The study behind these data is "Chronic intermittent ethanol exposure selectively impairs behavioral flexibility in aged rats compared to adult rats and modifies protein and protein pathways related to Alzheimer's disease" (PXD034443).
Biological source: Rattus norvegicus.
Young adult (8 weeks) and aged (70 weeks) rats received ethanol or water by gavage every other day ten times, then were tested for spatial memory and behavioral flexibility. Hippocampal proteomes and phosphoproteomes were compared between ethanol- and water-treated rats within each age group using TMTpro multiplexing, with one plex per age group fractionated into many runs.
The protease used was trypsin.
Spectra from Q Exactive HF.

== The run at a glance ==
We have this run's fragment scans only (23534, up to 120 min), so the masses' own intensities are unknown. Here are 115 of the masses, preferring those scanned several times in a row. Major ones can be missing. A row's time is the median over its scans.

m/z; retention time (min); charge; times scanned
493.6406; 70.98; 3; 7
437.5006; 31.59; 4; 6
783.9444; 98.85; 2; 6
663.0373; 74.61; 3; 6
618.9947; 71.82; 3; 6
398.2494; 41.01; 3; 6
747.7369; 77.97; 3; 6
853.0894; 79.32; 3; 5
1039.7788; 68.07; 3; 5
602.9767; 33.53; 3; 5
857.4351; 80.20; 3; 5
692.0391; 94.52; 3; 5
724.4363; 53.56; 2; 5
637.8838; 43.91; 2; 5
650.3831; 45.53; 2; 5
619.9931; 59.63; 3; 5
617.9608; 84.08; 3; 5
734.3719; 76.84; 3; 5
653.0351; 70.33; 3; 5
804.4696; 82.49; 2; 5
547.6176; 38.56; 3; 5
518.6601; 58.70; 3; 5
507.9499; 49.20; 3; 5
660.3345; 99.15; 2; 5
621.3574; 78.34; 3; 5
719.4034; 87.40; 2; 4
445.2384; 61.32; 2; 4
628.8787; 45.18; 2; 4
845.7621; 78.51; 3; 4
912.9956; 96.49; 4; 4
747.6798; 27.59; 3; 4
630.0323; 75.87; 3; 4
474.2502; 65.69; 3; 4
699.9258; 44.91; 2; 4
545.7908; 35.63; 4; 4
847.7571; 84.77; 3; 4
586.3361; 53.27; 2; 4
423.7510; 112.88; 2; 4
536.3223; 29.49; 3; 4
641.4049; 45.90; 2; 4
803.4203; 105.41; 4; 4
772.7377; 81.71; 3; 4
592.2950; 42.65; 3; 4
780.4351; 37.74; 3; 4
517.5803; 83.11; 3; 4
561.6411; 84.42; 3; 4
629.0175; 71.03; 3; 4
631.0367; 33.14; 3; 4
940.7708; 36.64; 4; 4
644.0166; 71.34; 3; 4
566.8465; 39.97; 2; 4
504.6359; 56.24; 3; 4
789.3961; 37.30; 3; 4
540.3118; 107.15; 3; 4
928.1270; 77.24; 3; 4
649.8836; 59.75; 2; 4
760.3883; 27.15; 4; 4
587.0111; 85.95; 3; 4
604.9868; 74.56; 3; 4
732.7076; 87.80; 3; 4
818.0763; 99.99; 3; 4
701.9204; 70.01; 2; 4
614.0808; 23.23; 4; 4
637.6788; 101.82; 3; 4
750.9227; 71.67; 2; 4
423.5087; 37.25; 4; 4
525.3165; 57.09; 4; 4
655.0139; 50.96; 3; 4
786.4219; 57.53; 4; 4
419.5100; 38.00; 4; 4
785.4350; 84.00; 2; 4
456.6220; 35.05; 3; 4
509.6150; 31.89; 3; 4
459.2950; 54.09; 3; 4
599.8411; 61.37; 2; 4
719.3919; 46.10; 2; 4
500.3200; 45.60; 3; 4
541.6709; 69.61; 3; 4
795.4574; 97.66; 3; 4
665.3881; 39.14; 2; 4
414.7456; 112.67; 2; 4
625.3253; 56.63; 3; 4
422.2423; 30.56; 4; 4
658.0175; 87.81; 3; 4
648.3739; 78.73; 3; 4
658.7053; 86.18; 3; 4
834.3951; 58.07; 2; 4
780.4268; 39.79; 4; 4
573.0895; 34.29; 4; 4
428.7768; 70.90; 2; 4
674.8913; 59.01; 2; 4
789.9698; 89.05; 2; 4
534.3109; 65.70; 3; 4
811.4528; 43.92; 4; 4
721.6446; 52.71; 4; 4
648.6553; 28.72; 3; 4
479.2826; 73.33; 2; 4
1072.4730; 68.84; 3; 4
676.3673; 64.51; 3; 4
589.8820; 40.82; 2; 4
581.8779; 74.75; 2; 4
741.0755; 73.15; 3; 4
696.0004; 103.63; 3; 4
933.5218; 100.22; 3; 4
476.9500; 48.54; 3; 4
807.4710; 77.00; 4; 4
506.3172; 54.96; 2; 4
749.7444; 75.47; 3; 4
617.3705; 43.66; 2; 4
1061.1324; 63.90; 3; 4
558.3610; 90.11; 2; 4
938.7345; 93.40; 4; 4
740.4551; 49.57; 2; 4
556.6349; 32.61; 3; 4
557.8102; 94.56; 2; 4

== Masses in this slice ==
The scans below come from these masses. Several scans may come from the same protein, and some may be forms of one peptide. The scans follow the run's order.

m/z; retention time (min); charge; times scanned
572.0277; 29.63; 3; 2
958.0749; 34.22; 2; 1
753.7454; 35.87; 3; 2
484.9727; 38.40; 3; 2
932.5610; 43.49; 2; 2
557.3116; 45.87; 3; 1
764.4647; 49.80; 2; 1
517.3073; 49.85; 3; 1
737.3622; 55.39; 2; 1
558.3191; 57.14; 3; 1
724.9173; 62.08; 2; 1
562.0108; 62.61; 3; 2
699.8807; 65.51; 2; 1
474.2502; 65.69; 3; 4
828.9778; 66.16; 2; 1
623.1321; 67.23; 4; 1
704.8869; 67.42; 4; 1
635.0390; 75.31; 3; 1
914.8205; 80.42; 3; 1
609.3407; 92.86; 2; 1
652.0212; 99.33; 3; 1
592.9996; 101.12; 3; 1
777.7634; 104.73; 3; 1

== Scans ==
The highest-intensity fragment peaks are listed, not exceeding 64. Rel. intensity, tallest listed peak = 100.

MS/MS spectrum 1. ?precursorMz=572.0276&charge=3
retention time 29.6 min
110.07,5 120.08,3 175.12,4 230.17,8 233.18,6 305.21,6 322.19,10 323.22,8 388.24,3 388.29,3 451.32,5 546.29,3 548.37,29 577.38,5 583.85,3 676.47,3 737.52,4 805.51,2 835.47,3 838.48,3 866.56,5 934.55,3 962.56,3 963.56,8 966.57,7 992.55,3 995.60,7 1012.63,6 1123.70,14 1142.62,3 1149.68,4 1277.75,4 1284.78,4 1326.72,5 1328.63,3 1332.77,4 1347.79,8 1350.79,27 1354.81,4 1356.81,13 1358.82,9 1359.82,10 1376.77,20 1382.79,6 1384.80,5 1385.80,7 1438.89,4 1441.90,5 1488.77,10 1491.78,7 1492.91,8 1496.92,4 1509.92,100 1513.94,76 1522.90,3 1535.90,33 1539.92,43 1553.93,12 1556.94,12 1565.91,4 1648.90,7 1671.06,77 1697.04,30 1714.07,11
First choice: [+304.2071]-K[+304.2071]ETAQPK[+304.2071]
Assignment confidence: 90%
Next best: none
Source protein: Protein inturned (Intu, D4ACE5)
Marked peaks: 305.21 -> cleaved tag | 451.32 -> y1 | 548.37 -> y2 | 583.85 -> b5²⁺ | 737.52 -> b1 | 866.56 -> b2 | 1149.68 -> b5-NH3 | 1714.07 -> prec

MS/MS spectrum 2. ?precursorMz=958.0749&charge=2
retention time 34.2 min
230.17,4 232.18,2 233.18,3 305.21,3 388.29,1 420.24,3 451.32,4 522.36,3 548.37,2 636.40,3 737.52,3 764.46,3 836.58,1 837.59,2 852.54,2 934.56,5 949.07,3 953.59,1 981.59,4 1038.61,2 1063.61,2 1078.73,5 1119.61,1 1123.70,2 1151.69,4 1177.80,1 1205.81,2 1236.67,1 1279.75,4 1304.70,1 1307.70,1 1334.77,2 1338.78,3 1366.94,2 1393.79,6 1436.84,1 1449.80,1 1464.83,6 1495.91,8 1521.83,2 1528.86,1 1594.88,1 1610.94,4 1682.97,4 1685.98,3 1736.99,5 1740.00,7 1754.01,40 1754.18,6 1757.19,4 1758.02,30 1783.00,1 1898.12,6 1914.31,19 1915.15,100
First choice: [+304.2071]-DK[+304.2071]EGIQNAK[+304.2071]
Assignment confidence: 99%
Next best: none
Source protein: Hexokinase-1 (Hk1, P05708)
Marked peaks: 305.21 -> cleaved tag | 420.24 -> b1 | 451.32 -> y1 | 522.36 -> y2 | 636.40 -> y3 | 764.46 -> y4 | 852.54 -> b2 | 934.56 -> y6 | 949.07 -> prec-H2O²⁺ | 953.59 -> a3 | 981.59 -> b3 | 1038.61 -> b4 | 1063.61 -> y7 | 1123.70 -> a5 | 1151.69 -> b5 | 1279.75 -> b6 | 1393.79 -> b7 | 1436.84 -> a8 | 1464.83 -> b8 | 1495.91 -> y8 | 1915.15 -> prec

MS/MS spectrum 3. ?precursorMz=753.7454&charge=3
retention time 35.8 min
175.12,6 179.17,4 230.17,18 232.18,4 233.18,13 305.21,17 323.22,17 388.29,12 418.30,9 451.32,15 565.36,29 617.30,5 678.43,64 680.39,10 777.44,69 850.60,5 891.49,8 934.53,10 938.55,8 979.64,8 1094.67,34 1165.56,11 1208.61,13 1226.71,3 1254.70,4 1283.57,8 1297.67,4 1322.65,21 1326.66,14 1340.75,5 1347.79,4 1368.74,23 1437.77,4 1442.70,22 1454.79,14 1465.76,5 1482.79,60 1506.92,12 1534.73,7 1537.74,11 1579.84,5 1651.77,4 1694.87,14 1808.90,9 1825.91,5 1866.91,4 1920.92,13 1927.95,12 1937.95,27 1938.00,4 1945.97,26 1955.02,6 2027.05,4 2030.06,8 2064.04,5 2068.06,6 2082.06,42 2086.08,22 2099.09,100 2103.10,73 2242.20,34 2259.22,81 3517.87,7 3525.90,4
First choice: [+304.2071]-LK[+304.2071]EDC[+57.0215]NNPDNK[+304.2071]
Assignment confidence: 99%
Next best: none
Source protein: SH3 domain-binding protein 4 (Sh3bp4, Q9JJS5)
Marked peaks: 305.21 -> cleaved tag | 418.30 -> b1 | 451.32 -> y1 | 565.36 -> y2 | 680.39 -> y3 | 777.44 -> y4 | 850.60 -> b2 | 891.49 -> y5 | 979.64 -> b3 | 1094.67 -> b4 | 1165.56 -> y7 | 1226.71 -> a5 | 1254.70 -> b5 | 1340.75 -> a6 | 1368.74 -> b6 | 1454.79 -> a7 | 1465.76 -> b7-NH3 | 1482.79 -> b7 | 1579.84 -> b8 | 1694.87 -> b9 | 1808.90 -> b10 | 2259.22 -> prec

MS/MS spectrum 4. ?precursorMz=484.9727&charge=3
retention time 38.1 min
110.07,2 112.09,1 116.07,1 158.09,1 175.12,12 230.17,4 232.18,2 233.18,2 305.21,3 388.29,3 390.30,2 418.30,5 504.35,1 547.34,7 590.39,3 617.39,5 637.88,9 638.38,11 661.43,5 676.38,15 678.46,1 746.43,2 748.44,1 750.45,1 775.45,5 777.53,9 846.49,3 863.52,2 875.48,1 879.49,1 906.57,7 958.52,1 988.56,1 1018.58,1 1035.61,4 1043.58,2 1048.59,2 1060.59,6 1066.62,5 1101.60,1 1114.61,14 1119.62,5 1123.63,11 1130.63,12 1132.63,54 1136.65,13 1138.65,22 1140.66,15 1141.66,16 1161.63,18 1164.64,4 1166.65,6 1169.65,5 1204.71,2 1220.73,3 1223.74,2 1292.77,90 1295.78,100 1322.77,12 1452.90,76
First choice: [+304.2071]-LEEVAK[+304.2071]R
Assignment confidence: 90%
Next best: none
Source protein: Cytochrome b5 type B (Cyb5b, P04166)
Marked peaks: 112.09 -> imm R-NH3 | 158.09 -> y1-NH3 | 175.12 -> y1 | 305.21 -> cleaved tag | 390.30 -> a1 | 418.30 -> b1 | 547.34 -> b2 | 590.39 -> y2-NH3 | 661.43 -> y3-NH3 | 676.38 -> b3 | 678.46 -> y3 | 775.45 -> b4 | 777.53 -> y4 | 846.49 -> b5 | 906.57 -> y5 | 1018.58 -> y6-NH3 | 1035.61 -> y6 | 1452.90 -> prec

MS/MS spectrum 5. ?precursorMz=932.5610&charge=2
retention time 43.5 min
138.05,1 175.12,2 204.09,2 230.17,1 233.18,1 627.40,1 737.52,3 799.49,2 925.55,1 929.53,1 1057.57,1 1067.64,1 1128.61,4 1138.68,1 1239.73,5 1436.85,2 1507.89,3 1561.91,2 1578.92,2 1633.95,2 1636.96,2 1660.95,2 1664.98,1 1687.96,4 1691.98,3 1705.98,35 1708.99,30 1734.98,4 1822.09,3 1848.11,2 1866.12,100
First choice: [+304.2071]-K[+304.2071]AEEATPVAALR
Assignment confidence: 60%
Next best: none
Source protein: Erythrocyte membrane protein band 4.1-like 3 (Epb41l3, A6KF70), if the peptide is right
Marked peaks: 175.12 -> y1 | 737.52 -> b1

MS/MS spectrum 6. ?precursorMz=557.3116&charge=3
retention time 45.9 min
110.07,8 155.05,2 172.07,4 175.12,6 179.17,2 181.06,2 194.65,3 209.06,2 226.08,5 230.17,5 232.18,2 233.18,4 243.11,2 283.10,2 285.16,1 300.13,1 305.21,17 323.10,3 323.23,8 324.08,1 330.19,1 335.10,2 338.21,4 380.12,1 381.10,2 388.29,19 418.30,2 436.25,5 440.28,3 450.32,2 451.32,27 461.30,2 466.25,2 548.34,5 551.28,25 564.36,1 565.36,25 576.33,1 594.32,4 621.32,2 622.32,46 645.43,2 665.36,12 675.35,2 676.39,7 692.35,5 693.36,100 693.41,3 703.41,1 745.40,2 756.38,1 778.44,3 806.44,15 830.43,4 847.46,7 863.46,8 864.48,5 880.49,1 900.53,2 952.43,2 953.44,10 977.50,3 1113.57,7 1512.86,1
First choice: [+304.2071]-MDAAIGNQNK[+304.2071]
Assignment confidence: 99%
Next best: none
Source protein: F-actin monooxygenase (Mical3, A0A8I6A4K7)
Marked peaks: 172.07 -> internal-GN | 243.11 -> internal-NQ | 285.16 -> internal-IGN | 300.13 -> internal-GNQ | 305.21 -> cleaved tag | 436.25 -> b1 | 451.32 -> y1 | 548.34 -> y2-NH3 | 551.28 -> b2 | 565.36 -> y2 | 594.32 -> a3 | 622.32 -> b3 | 665.36 -> a4 | 675.35 -> b4-H2O | 676.39 -> y3-NH3 | 693.36 -> b4 | 778.44 -> a5 | 806.44 -> b5 | 847.46 -> y5-NH3 | 863.46 -> b6 | 864.48 -> y5 | 977.50 -> b7

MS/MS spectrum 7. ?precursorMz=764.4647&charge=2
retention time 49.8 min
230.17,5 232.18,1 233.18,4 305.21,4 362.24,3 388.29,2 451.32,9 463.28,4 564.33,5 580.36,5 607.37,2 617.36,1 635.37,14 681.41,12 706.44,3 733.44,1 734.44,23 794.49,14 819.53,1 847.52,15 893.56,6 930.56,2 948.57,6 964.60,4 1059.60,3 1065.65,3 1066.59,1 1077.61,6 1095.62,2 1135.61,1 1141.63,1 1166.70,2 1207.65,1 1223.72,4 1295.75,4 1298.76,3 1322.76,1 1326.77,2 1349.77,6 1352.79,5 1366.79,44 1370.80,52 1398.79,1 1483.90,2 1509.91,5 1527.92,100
First choice: [+304.2071]-GTTAVLTEK[+304.2071]
Assignment confidence: 99%
Next best: none
Source protein: Proteasome subunit beta type-7 (Psmb7, Q9JHW0)
Marked peaks: 305.21 -> cleaved tag | 362.24 -> b1 | 451.32 -> y1 | 463.28 -> b2 | 564.33 -> b3 | 580.36 -> y2 | 607.37 -> a4 | 617.36 -> b4-H2O | 635.37 -> b4 | 681.41 -> y3 | 706.44 -> a5 | 734.44 -> b5 | 794.49 -> y4 | 819.53 -> a6 | 847.52 -> b6 | 893.56 -> y5 | 930.56 -> b7-H2O | 948.57 -> b7 | 964.60 -> y6 | 1059.60 -> b8-H2O | 1065.65 -> y7 | 1077.61 -> b8 | 1166.70 -> y8 | 1527.92 -> prec

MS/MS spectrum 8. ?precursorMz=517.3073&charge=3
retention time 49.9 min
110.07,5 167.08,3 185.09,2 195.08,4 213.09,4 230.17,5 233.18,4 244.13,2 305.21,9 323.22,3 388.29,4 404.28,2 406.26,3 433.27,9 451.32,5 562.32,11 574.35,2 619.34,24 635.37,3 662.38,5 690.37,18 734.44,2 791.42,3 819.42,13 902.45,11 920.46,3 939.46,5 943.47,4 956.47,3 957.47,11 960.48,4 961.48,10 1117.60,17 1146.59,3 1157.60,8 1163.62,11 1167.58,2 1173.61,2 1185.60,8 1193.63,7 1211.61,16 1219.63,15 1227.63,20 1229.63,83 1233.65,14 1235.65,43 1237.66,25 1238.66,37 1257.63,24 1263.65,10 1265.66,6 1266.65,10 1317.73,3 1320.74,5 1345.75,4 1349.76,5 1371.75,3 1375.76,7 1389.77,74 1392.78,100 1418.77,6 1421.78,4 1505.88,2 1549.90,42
First choice: not identified

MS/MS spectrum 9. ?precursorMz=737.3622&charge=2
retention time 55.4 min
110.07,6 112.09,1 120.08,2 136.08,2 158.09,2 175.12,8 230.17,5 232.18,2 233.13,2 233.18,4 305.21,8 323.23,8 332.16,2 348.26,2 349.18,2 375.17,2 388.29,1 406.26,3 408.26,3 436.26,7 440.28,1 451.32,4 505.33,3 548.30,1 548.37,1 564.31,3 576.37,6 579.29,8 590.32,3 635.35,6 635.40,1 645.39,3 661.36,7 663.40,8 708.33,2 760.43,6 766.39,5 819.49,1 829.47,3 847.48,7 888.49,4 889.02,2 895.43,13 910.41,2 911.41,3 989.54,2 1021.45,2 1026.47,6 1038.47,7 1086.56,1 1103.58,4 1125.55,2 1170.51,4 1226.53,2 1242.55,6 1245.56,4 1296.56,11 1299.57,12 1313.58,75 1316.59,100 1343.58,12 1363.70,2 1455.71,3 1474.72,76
First choice: [+304.2071]-MQAMEMVSSR
Assignment confidence: 99%
Next best: none
Source protein: F-actin monooxygenase (Mical3, A0A8I6A4K7)
Marked peaks: 112.09 -> imm R-NH3 | 158.09 -> y1-NH3 | 175.12 -> y1 | 305.21 -> cleaved tag | 332.16 -> y3-NH3 | 349.18 -> y3 | 408.26 -> a1 | 436.26 -> b1 | 564.31 -> b2 | 579.29 -> y5 | 635.35 -> b3 | 708.33 -> y6 | 766.39 -> b4 | 895.43 -> b5 | 910.41 -> y8 | 1021.45 -> y9-NH3 | 1026.47 -> b6 | 1038.47 -> y9 | 1125.55 -> b7

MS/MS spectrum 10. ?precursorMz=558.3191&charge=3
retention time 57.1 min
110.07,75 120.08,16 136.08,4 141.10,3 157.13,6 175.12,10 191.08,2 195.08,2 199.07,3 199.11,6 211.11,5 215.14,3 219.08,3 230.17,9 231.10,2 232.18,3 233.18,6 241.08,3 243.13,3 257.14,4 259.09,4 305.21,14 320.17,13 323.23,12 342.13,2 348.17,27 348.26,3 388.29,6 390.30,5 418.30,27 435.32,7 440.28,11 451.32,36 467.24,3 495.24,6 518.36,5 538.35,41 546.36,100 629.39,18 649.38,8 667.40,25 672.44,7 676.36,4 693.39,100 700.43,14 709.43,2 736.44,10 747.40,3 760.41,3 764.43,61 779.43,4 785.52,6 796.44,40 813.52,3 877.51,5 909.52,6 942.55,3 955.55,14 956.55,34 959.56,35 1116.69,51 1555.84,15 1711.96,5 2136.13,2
First choice: [+304.2071]-LQM[+15.9949]AIEESK[+304.2071]
Assignment confidence: 99%
Next best: none
Source protein: Epsin-1 (Epn1, O88339)
Marked peaks: 191.08 -> internal-M[+15.9949]A-CO | 215.14 -> internal-IE-CO | 219.08 -> internal-M[+15.9949]A | 231.10 -> internal-EE-CO | 241.08 -> internal-EE-H2O | 243.13 -> internal-IE | 259.09 -> internal-EE | 305.21 -> cleaved tag | 390.30 -> a1 | 418.30 -> b1 | 451.32 -> y1 | 518.36 -> a2 | 538.35 -> y2 | 546.36 -> b2 | 629.39 -> b3-CH4SO | 649.38 -> y3-H2O | 667.40 -> y3 | 676.36 -> b3-NH3 | 693.39 -> b3 | 700.43 -> b4-CH4SO | 736.44 -> a4 | 747.40 -> b4-NH3 | 764.43 -> b4 | 796.44 -> y4 | 813.52 -> b5-CH4SO | 877.51 -> b5 | 909.52 -> y5 | 942.55 -> b6-CH4SO

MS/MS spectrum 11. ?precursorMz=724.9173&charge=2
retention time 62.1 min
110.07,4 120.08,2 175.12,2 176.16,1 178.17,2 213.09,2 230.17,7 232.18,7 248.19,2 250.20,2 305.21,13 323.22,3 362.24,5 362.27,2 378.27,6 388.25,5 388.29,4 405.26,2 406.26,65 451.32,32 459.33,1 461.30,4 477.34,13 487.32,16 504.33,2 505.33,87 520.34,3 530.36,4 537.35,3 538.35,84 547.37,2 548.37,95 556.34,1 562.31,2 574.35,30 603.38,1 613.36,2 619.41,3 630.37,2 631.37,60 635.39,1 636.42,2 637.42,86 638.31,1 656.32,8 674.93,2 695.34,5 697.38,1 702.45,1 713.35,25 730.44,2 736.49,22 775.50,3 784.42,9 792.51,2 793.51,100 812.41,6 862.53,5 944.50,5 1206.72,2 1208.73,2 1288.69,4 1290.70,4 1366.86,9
First choice: [+304.2071]-TVC[+47.9847]GVVSK[+304.2071]
Assignment confidence: 90%
Next best: none
Source protein: Hexokinase-1 (Hk1, P05708)
Marked peaks: 305.21 -> cleaved tag | 378.27 -> a1 | 388.25 -> y5-H2O²⁺ | 406.26 -> b1 | 451.32 -> y1 | 477.34 -> a2 | 487.32 -> b2-H2O | 505.33 -> b2 | 520.34 -> y2-H2O | 538.35 -> y2 | 619.41 -> y3-H2O | 637.42 -> y3 | 638.31 -> b3-H2O | 656.32 -> b3 | 695.34 -> b4-H2O | 713.35 -> b4 | 736.49 -> y4 | 775.50 -> y5-H2O | 784.42 -> a5 | 793.51 -> y5 | 812.41 -> b5 | 944.50 -> y6

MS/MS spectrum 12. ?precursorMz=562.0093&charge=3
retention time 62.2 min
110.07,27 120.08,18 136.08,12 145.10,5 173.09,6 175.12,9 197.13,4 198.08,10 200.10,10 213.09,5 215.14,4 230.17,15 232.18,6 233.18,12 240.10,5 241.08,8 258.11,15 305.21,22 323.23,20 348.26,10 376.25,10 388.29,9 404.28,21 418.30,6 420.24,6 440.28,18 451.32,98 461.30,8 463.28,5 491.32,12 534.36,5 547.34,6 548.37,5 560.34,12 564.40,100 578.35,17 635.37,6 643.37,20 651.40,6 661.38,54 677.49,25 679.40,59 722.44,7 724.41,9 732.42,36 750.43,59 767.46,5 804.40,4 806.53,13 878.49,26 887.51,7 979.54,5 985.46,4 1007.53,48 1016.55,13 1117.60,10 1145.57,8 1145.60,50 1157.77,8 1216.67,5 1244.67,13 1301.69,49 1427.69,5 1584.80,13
First choice: [+304.2071]-VSSTAQEILK[+304.2071]
Assignment confidence: 99%
Next best: none
Source protein: Rap guanine nucleotide exchange factor 5 (Rapgef5, P83900)
Marked peaks: 145.10 -> internal-TA-CO | 173.09 -> internal-TA | 200.10 -> internal-AQ | 240.10 -> internal-QE-H2O | 258.11 -> internal-QE | 305.21 -> cleaved tag | 404.28 -> b1 | 451.32 -> y1 | 491.32 -> b2 | 560.34 -> b3-H2O | 564.40 -> y2 | 578.35 -> b3 | 651.40 -> a4 | 661.38 -> b4-H2O | 677.49 -> y3 | 679.40 -> b4 | 722.44 -> a5 | 732.42 -> b5-H2O | 750.43 -> b5 | 806.53 -> y4 | 878.49 -> b6 | 979.54 -> a7 | 1007.53 -> b7 | 1216.67 -> b9-NH3

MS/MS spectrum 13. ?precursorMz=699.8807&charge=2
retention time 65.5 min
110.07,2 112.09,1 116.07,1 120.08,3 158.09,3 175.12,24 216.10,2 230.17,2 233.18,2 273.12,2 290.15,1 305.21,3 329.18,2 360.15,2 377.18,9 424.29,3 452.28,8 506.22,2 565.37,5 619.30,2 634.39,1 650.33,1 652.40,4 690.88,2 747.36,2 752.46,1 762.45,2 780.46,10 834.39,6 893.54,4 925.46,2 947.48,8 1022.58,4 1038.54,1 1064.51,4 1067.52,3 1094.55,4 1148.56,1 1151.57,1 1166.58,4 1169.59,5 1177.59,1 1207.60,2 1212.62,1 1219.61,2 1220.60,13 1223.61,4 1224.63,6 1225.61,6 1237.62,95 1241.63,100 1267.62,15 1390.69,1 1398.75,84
First choice: [+304.2071]-FLSQIESDR
Assignment confidence: 99%
Next best: none
Source protein: Hexokinase-1 (Hk1, P05708)
Marked peaks: 112.09 -> imm R-NH3 | 120.08 -> imm F | 158.09 -> y1-NH3 | 175.12 -> y1 | 273.12 -> y2-NH3 | 290.15 -> y2 | 305.21 -> cleaved tag | 329.18 -> internal-LSQ | 360.15 -> y3-NH3 | 377.18 -> y3 | 424.29 -> a1 | 452.28 -> b1 | 506.22 -> y4 | 565.37 -> b2 | 619.30 -> y5 | 634.39 -> b3-H2O | 652.40 -> b3 | 690.88 -> prec-H2O²⁺ | 747.36 -> y6 | 752.46 -> a4 | 762.45 -> b4-H2O | 780.46 -> b4 | 834.39 -> y7 | 893.54 -> b5 | 947.48 -> y8 | 1022.58 -> b6 | 1398.75 -> prec

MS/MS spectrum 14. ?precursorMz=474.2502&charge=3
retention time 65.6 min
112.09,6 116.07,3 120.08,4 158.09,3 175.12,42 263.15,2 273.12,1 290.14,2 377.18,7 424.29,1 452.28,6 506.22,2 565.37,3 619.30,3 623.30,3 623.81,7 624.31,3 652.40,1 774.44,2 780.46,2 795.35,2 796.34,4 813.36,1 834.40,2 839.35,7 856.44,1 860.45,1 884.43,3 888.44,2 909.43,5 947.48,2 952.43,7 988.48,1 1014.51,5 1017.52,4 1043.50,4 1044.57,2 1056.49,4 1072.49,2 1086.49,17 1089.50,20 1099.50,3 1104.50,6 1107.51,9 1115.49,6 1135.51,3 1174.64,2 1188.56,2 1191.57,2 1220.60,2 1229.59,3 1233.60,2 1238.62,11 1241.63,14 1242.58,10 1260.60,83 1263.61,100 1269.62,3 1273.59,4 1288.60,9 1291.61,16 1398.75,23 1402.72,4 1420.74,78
Against scan 13, the neutral mass is about 21.98 Da heavier. Recurring here: scan 13's b1, b2, b3, b4, y1, y2 and y3. Shifted by that mass: scan 13's b6 to 1044.57.
First choice: [+304.2071]-FLSQIESDR plus a sodium ion in place of a proton (+21.982 Da), site not determined
Assignment confidence: 90%
Next best: none
Source protein: Hexokinase-1 (Hk1, P05708)
Marked peaks: 112.09 -> imm R-NH3 | 120.08 -> imm F | 158.09 -> y1-NH3 | 175.12 -> y1 | 273.12 -> y2-NH3 | 290.14 -> y2 | 377.18 -> y3 | 424.29 -> a1 | 452.28 -> b1 | 565.37 -> b2 | 652.40 -> b3 | 780.46 -> b4 | 839.35 -> y7-NH3 | 952.43 -> y8-NH3 | 1044.57 -> b6 | 1420.74 -> prec

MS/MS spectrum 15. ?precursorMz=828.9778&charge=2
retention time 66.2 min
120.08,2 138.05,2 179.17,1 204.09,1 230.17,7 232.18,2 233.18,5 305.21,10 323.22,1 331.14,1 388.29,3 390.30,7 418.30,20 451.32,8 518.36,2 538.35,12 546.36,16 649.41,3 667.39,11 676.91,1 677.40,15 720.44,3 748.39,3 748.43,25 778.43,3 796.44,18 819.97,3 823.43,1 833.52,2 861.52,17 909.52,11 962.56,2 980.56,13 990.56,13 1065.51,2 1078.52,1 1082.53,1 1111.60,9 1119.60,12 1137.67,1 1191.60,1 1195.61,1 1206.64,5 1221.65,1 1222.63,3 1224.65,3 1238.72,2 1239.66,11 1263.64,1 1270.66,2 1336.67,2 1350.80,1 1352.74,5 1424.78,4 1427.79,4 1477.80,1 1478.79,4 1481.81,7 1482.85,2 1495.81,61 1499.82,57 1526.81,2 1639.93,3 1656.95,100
Relative to scan 10, this peptide measures about 15.99 Da lighter. The peaks in common include that scan's b1, b2, y1, y2, y3, y4 and y5. Moved by the same mass: scan 10's b3 to 677.40, b4 to 748.43, b5 to 861.52.
First choice: [+304.2071]-LQMAIEESK[+304.2071]
Assignment confidence: 99%
Next best: none
Source protein: Epsin-1 (Epn1, O88339)
Marked peaks: 305.21 -> cleaved tag | 331.14 -> internal-QMA | 390.30 -> a1 | 418.30 -> b1 | 451.32 -> y1 | 518.36 -> a2 | 538.35 -> y2 | 546.36 -> b2 | 649.41 -> a3 | 667.39 -> y3 | 677.40 -> b3 | 720.44 -> a4 | 748.43 -> b4 | 778.43 -> y4-H2O | 796.44 -> y4 | 819.97 -> prec-H2O²⁺ | 833.52 -> a5 | 861.52 -> b5 | 909.52 -> y5 | 980.56 -> y6 | 990.56 -> b6 | 1111.60 -> y7 | 1119.60 -> b7 | 1206.64 -> b8 | 1221.65 -> y8-H2O | 1222.63 -> y8-NH3 | 1239.66 -> y8 | 1656.95 -> prec

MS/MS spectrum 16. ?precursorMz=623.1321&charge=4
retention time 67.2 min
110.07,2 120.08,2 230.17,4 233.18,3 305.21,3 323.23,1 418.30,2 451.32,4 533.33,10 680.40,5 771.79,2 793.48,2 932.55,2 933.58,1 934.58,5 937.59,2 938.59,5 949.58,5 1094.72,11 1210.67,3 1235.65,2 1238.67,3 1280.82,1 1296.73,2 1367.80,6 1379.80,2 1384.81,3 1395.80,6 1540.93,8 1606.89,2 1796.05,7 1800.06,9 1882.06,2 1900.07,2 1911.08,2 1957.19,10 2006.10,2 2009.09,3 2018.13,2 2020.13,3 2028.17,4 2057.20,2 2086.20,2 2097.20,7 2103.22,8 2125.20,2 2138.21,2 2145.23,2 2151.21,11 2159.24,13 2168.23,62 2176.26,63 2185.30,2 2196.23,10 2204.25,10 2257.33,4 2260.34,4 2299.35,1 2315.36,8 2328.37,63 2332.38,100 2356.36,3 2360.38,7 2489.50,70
First choice: [+304.2071]-LDFLRPYSVPNK[+304.2071]K[+304.2071]
Assignment confidence: 90%
Next best: none
Source protein: Proteasome subunit beta type-7 (Psmb7, Q9JHW0)
Marked peaks: 120.08 -> imm F | 305.21 -> cleaved tag | 418.30 -> b1 | 451.32 -> y1 | 533.33 -> b2 | 680.40 -> b3 | 793.48 -> b4 | 932.55 -> b5-NH3 | 949.58 -> b5 | 1094.72 -> y4 | 1280.82 -> y6 | 1296.73 -> b8 | 1367.80 -> a9 | 1395.80 -> b9 | 1540.93 -> y8 | 1606.89 -> b11 | 1957.19 -> y11 | 2489.50 -> prec

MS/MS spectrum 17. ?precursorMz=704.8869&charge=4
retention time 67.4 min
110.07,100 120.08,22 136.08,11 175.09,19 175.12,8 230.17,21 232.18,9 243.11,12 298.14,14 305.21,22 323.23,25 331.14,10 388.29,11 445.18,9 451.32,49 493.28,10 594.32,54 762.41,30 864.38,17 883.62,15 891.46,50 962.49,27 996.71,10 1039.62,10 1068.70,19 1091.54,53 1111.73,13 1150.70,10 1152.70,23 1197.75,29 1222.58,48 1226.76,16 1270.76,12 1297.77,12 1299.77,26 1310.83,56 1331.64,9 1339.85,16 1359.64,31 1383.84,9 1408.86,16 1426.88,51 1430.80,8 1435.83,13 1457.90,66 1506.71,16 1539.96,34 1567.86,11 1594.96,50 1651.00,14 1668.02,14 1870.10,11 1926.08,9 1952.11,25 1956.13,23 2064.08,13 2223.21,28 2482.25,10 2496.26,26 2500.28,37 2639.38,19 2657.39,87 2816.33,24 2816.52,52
First choice: [+304.2071]-GMTPAEAEMHFLENAK[+304.2071]K[+304.2071]
Assignment confidence: 99%
Next best: none
Source protein: Erythrocyte membrane protein band 4.1-like 3 (Epb41l3, A6KF70)
Marked peaks: 110.07 -> imm H | 120.08 -> imm F | 298.14 -> internal-PAE | 305.21 -> cleaved tag | 451.32 -> y1 | 493.28 -> b2 | 594.32 -> b3 | 762.41 -> b5 | 883.62 -> y2 | 891.46 -> b6 | 962.49 -> b7 | 1068.70 -> y4 | 1091.54 -> b8 | 1197.75 -> y5 | 1222.58 -> b9 | 1310.83 -> y6 | 1331.64 -> a10 | 1359.64 -> b10 | 1457.90 -> y7 | 1506.71 -> b11 | 1594.96 -> y8 | 1926.08 -> y11 | 2223.21 -> y14 | 2816.52 -> prec

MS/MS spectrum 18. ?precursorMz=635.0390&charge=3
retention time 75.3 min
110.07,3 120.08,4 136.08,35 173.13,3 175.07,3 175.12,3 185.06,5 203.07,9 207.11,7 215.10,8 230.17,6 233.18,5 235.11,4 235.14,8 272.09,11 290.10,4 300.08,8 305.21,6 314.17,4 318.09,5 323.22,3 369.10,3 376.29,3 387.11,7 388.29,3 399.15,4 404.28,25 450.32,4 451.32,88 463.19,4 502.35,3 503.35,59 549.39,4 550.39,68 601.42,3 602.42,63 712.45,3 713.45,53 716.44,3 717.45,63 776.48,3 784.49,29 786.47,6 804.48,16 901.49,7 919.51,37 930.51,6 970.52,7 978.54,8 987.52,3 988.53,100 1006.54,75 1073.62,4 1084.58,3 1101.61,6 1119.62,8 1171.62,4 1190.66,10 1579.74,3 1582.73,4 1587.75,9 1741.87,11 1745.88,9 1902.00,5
First choice: [+304.2071]-VVVDSDSLAYVK[+304.2071]
Assignment confidence: 99%
Next best: none
Source protein: Iron-sulfur cluster assembly 2 homolog, mitochondrial (Isca2, A6JDY3)
Marked peaks: 136.08 -> imm Y | 175.07 -> internal-DS-CO | 185.06 -> internal-DS-H2O | 203.07 -> internal-DS | 207.11 -> internal-AY-CO | 215.10 -> internal-VD | 235.11 -> internal-AY | 272.09 -> internal-SDS-H2O | 290.10 -> internal-SDS | 300.08 -> internal-DSD-H2O | 305.21 -> cleaved tag | 314.17 -> internal-VVD | 318.09 -> internal-DSD | 376.29 -> a1 | 404.28 -> b1 | 451.32 -> y1 | 503.35 -> b2 | 550.39 -> y2 | 602.42 -> b3 | 713.45 -> y3 | 717.45 -> b4 | 776.48 -> a5 | 784.49 -> y4 | 786.47 -> b5-H2O | 804.48 -> b5 | 901.49 -> b6-H2O | 919.51 -> b6 | 978.54 -> a7 | 988.53 -> b7-H2O | 1006.54 -> b7 | 1101.61 -> b8-H2O | 1119.62 -> b8 | 1190.66 -> b9

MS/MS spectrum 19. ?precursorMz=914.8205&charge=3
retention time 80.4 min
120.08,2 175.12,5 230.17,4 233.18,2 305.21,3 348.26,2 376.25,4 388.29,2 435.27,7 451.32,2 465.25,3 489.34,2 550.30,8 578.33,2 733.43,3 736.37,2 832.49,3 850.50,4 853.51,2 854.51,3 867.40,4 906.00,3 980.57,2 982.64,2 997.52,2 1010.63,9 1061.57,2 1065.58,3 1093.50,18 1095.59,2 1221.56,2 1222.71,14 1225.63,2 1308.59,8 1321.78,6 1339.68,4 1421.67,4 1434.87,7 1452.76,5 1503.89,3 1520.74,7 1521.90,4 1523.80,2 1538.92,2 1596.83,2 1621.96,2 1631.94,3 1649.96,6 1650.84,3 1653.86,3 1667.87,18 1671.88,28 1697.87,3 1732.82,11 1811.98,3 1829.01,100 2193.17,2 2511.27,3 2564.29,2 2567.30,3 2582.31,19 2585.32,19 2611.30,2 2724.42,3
First choice: [+304.2071]-C[+57.0215]LK[+304.2071]PDVLSQPEAMDDFIR
Assignment confidence: 99%
Next best: none
Source protein: Activated CDC42 kinase 1 (Tnk2, Q5U2X5)
Marked peaks: 120.08 -> imm F | 175.12 -> y1 | 305.21 -> cleaved tag | 435.27 -> y3 | 465.25 -> b1 | 550.30 -> y4 | 578.33 -> b2 | 867.40 -> y7 | 982.64 -> a3 | 1010.63 -> b3 | 1093.50 -> y9 | 1221.56 -> y10 | 1222.71 -> b5 | 1308.59 -> y11 | 1321.78 -> b6 | 1421.67 -> y12 | 1434.87 -> b7 | 1503.89 -> b8-H2O | 1520.74 -> y13 | 1521.90 -> b8 | 1621.96 -> a9 | 1631.94 -> b9-H2O | 1649.96 -> b9 | 1732.82 -> y15 | 2193.17 -> b14

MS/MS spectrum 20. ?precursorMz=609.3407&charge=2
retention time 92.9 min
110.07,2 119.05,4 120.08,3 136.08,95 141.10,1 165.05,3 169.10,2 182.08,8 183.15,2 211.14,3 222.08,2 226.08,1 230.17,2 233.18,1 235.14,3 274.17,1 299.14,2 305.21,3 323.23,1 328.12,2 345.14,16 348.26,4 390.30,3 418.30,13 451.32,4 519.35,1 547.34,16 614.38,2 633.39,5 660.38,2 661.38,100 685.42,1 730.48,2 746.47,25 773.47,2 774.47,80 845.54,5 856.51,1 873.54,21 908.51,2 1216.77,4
First choice: [+304.2071]-LENLVYY
Assignment confidence: 50%
Next best: [+304.2071]-LENIVYY 50%
I/L variants: identical fragment masses.
Source protein: F-actin monooxygenase (Mical3, A0A8I6A4K7) (or a close relative)
Marked peaks under the best match: 136.08 -> imm Y | 182.08 -> y1 | 305.21 -> cleaved tag | 345.14 -> y2 | 390.30 -> a1 | 418.30 -> b1 | 519.35 -> a2 | 547.34 -> b2 | 633.39 -> a3 | 661.38 -> b3 | 746.47 -> a4 | 774.47 -> b4 | 845.54 -> a5 | 856.51 -> b5-NH3 | 873.54 -> b5

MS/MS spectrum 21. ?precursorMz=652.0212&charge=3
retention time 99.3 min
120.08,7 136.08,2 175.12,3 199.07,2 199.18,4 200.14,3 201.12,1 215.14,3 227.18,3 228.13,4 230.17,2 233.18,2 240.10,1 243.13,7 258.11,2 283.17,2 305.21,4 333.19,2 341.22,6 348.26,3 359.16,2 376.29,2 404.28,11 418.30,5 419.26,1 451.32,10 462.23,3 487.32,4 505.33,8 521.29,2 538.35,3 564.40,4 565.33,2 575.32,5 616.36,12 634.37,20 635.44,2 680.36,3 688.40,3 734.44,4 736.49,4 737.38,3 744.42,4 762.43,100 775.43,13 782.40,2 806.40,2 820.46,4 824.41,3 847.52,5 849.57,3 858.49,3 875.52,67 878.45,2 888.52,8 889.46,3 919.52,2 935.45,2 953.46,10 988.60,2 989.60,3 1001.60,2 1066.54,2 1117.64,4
First choice: [+304.2071]-LM[+15.9949]DGSEILSLLESAR
Assignment confidence: 99%
Next best: none
Source protein: Erythrocyte membrane protein band 4.1-like 3 (Epb41l3, A6KF70)
Marked peaks: 175.12 -> y1 | 305.21 -> cleaved tag | 333.19 -> y3 | 418.30 -> b1 | 462.23 -> y4 | 565.33 -> b2 | 575.32 -> y5 | 616.36 -> b3-CH4SO | 680.36 -> b3 | 688.40 -> y6 | 737.38 -> b4 | 775.43 -> y7 | 806.40 -> b5-H2O | 824.41 -> b5 | 888.52 -> y8 | 889.46 -> b6-CH4SO | 935.45 -> b6-H2O | 953.46 -> b6 | 1001.60 -> y9 | 1066.54 -> b7

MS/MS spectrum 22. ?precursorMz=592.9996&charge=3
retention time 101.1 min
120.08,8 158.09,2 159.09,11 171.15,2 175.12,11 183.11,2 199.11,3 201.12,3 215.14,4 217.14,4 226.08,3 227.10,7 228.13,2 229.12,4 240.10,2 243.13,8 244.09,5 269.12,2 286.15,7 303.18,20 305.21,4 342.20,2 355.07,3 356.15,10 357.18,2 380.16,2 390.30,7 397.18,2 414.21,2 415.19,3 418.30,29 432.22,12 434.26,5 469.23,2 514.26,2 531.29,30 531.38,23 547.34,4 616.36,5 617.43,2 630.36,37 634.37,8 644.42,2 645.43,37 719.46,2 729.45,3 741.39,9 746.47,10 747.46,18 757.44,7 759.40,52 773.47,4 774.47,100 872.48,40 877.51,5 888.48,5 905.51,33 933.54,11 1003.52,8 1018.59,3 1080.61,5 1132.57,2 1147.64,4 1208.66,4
First choice: [+304.2071]-ILNEMLEVVEQR
Assignment confidence: 99%
Next best: none
Source protein: F-actin monooxygenase (Mical3, A0A8I6A4K7)
Marked peaks: 158.09 -> y1-NH3 | 175.12 -> y1 | 201.12 -> internal-EV-CO | 215.14 -> internal-LE-CO | 226.08 -> internal-NE-H2O | 228.13 -> internal-LN | 229.12 -> internal-EV | 243.13 -> internal-LE | 244.09 -> internal-NE | 286.15 -> y2-NH3 | 303.18 -> y2 | 305.21 -> cleaved tag | 342.20 -> internal-LEV | 357.18 -> internal-LNE | 390.30 -> a1 | 414.21 -> y3-H2O | 415.19 -> y3-NH3 | 418.30 -> b1 | 432.22 -> y3 | 514.26 -> y4-NH3 | 531.29 -> y4 | 531.38 -> b2 | 617.43 -> a3 | 630.36 -> y5 | 645.43 -> b3 | 741.39 -> y6-H2O | 746.47 -> a4 | 757.44 -> b4-NH3 | 759.40 -> y6 | 774.47 -> b4 | 872.48 -> y7 | 877.51 -> a5 | 888.48 -> b5-NH3 | 905.51 -> b5 | 1003.52 -> y8 | 1018.59 -> b6 | 1132.57 -> y9 | 1147.64 -> b7

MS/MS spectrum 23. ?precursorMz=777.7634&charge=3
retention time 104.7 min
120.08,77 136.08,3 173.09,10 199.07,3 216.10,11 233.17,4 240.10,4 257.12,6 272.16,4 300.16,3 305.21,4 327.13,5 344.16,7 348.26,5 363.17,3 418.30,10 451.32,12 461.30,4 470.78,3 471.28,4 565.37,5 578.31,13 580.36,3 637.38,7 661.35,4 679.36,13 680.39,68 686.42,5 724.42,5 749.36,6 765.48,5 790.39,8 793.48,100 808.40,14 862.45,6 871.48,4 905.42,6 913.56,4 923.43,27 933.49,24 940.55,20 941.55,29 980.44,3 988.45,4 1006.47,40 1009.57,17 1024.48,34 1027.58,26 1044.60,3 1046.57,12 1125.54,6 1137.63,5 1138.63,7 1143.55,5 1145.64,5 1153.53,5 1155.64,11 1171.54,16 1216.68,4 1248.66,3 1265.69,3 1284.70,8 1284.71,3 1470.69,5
First choice: [+304.2071]-AEEDLALVAIMFSGEK[+304.2071]
Assignment confidence: 99%
Next best: none
Source protein: Rap guanine nucleotide exchange factor 5 (Rapgef5, P83900)
Marked peaks: 120.08 -> imm F | 300.16 -> internal-DLA | 305.21 -> cleaved tag | 348.26 -> a1 | 451.32 -> y1 | 580.36 -> y2 | 637.38 -> y3 | 724.42 -> y4 | 749.36 -> b4 | 862.45 -> b5 | 871.48 -> y5 | 933.49 -> b6 | 1046.57 -> b7 | 1145.64 -> b8 | 1216.68 -> b9

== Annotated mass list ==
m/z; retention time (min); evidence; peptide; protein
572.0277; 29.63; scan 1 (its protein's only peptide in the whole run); [+304.2071]-K[+304.2071]ETAQPK[+304.2071]; Intu (rests on one peptide)
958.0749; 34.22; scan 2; [+304.2071]-DK[+304.2071]EGIQNAK[+304.2071]; Hk1
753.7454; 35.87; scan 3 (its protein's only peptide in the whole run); [+304.2071]-LK[+304.2071]EDC[+57.0215]NNPDNK[+304.2071]; Sh3bp4 (rests on one peptide)
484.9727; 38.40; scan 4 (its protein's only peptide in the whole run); [+304.2071]-LEEVAK[+304.2071]R; Cyb5b (rests on one peptide)
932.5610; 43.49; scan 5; [+304.2071]-K[+304.2071]AEEATPVAALR (uncertain); Epb41l3, if the peptide is right
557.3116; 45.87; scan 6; [+304.2071]-MDAAIGNQNK[+304.2071]; Mical3
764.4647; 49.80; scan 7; [+304.2071]-GTTAVLTEK[+304.2071]; Psmb7
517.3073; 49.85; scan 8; unknown; -
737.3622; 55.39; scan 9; [+304.2071]-MQAMEMVSSR; Mical3
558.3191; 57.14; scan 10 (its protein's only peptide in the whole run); [+304.2071]-LQM[+15.9949]AIEESK[+304.2071]; Epn1 (rests on one peptide)
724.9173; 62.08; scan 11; [+304.2071]-TVC[+47.9847]GVVSK[+304.2071]; Hk1
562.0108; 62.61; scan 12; [+304.2071]-VSSTAQEILK[+304.2071]; Rapgef5
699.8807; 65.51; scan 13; [+304.2071]-FLSQIESDR; Hk1
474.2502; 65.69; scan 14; [+304.2071]-FLSQIESDR with a sodium ion in place of a proton (+21.982 Da) (unlocalised); Hk1
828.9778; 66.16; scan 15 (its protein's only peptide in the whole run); [+304.2071]-LQMAIEESK[+304.2071]; Epn1 (rests on one peptide)
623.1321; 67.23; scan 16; [+304.2071]-LDFLRPYSVPNK[+304.2071]K[+304.2071]; Psmb7
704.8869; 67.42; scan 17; [+304.2071]-GMTPAEAEMHFLENAK[+304.2071]K[+304.2071]; Epb41l3
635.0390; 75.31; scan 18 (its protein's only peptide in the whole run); [+304.2071]-VVVDSDSLAYVK[+304.2071]; Isca2 (rests on one peptide)
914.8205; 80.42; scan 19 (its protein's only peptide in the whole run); [+304.2071]-C[+57.0215]LK[+304.2071]PDVLSQPEAMDDFIR; Tnk2 (rests on one peptide)
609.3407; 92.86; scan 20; [+304.2071]-LENLVYY (I or L uncertain); Mical3 (or a close relative)
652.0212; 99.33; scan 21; [+304.2071]-LM[+15.9949]DGSEILSLLESAR; Epb41l3
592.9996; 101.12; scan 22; [+304.2071]-ILNEMLEVVEQR; Mical3
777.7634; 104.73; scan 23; [+304.2071]-AEEDLALVAIMFSGEK[+304.2071]; Rapgef5

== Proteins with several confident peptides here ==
- Scans 2, 11, 13 and 14: 3 peptides of Hexokinase-1 (Hk1, P05708). These scans cover residues 345-353, 786-794 and 821-828 of its 918 residues.
- Scans 6, 9, 20 and 22: 4 peptides of F-actin monooxygenase (Mical3, A0A8I6A4K7). These scans cover residues 286-292, 712-721, 1822-1831 and 2154-2165 of its 2200 residues. 1 of the peptides could also come from a close relative.
- Scans 7 and 16: 2 peptides of Proteasome subunit beta type-7 (Psmb7, Q9JHW0). These scans cover residues 226-238 and 250-258 of its 277 residues.
- Scans 12 and 23: 2 peptides of Rap guanine nucleotide exchange factor 5 (Rapgef5, P83900). These scans cover residues 260-269 and 278-293 of its 580 residues.
- Scans 17 and 21: 2 peptides of Erythrocyte membrane protein band 4.1-like 3 (Epb41l3, A6KF70). These scans cover residues 279-295 and 808-822 of its 1105 residues. Scan 5 may belong here too.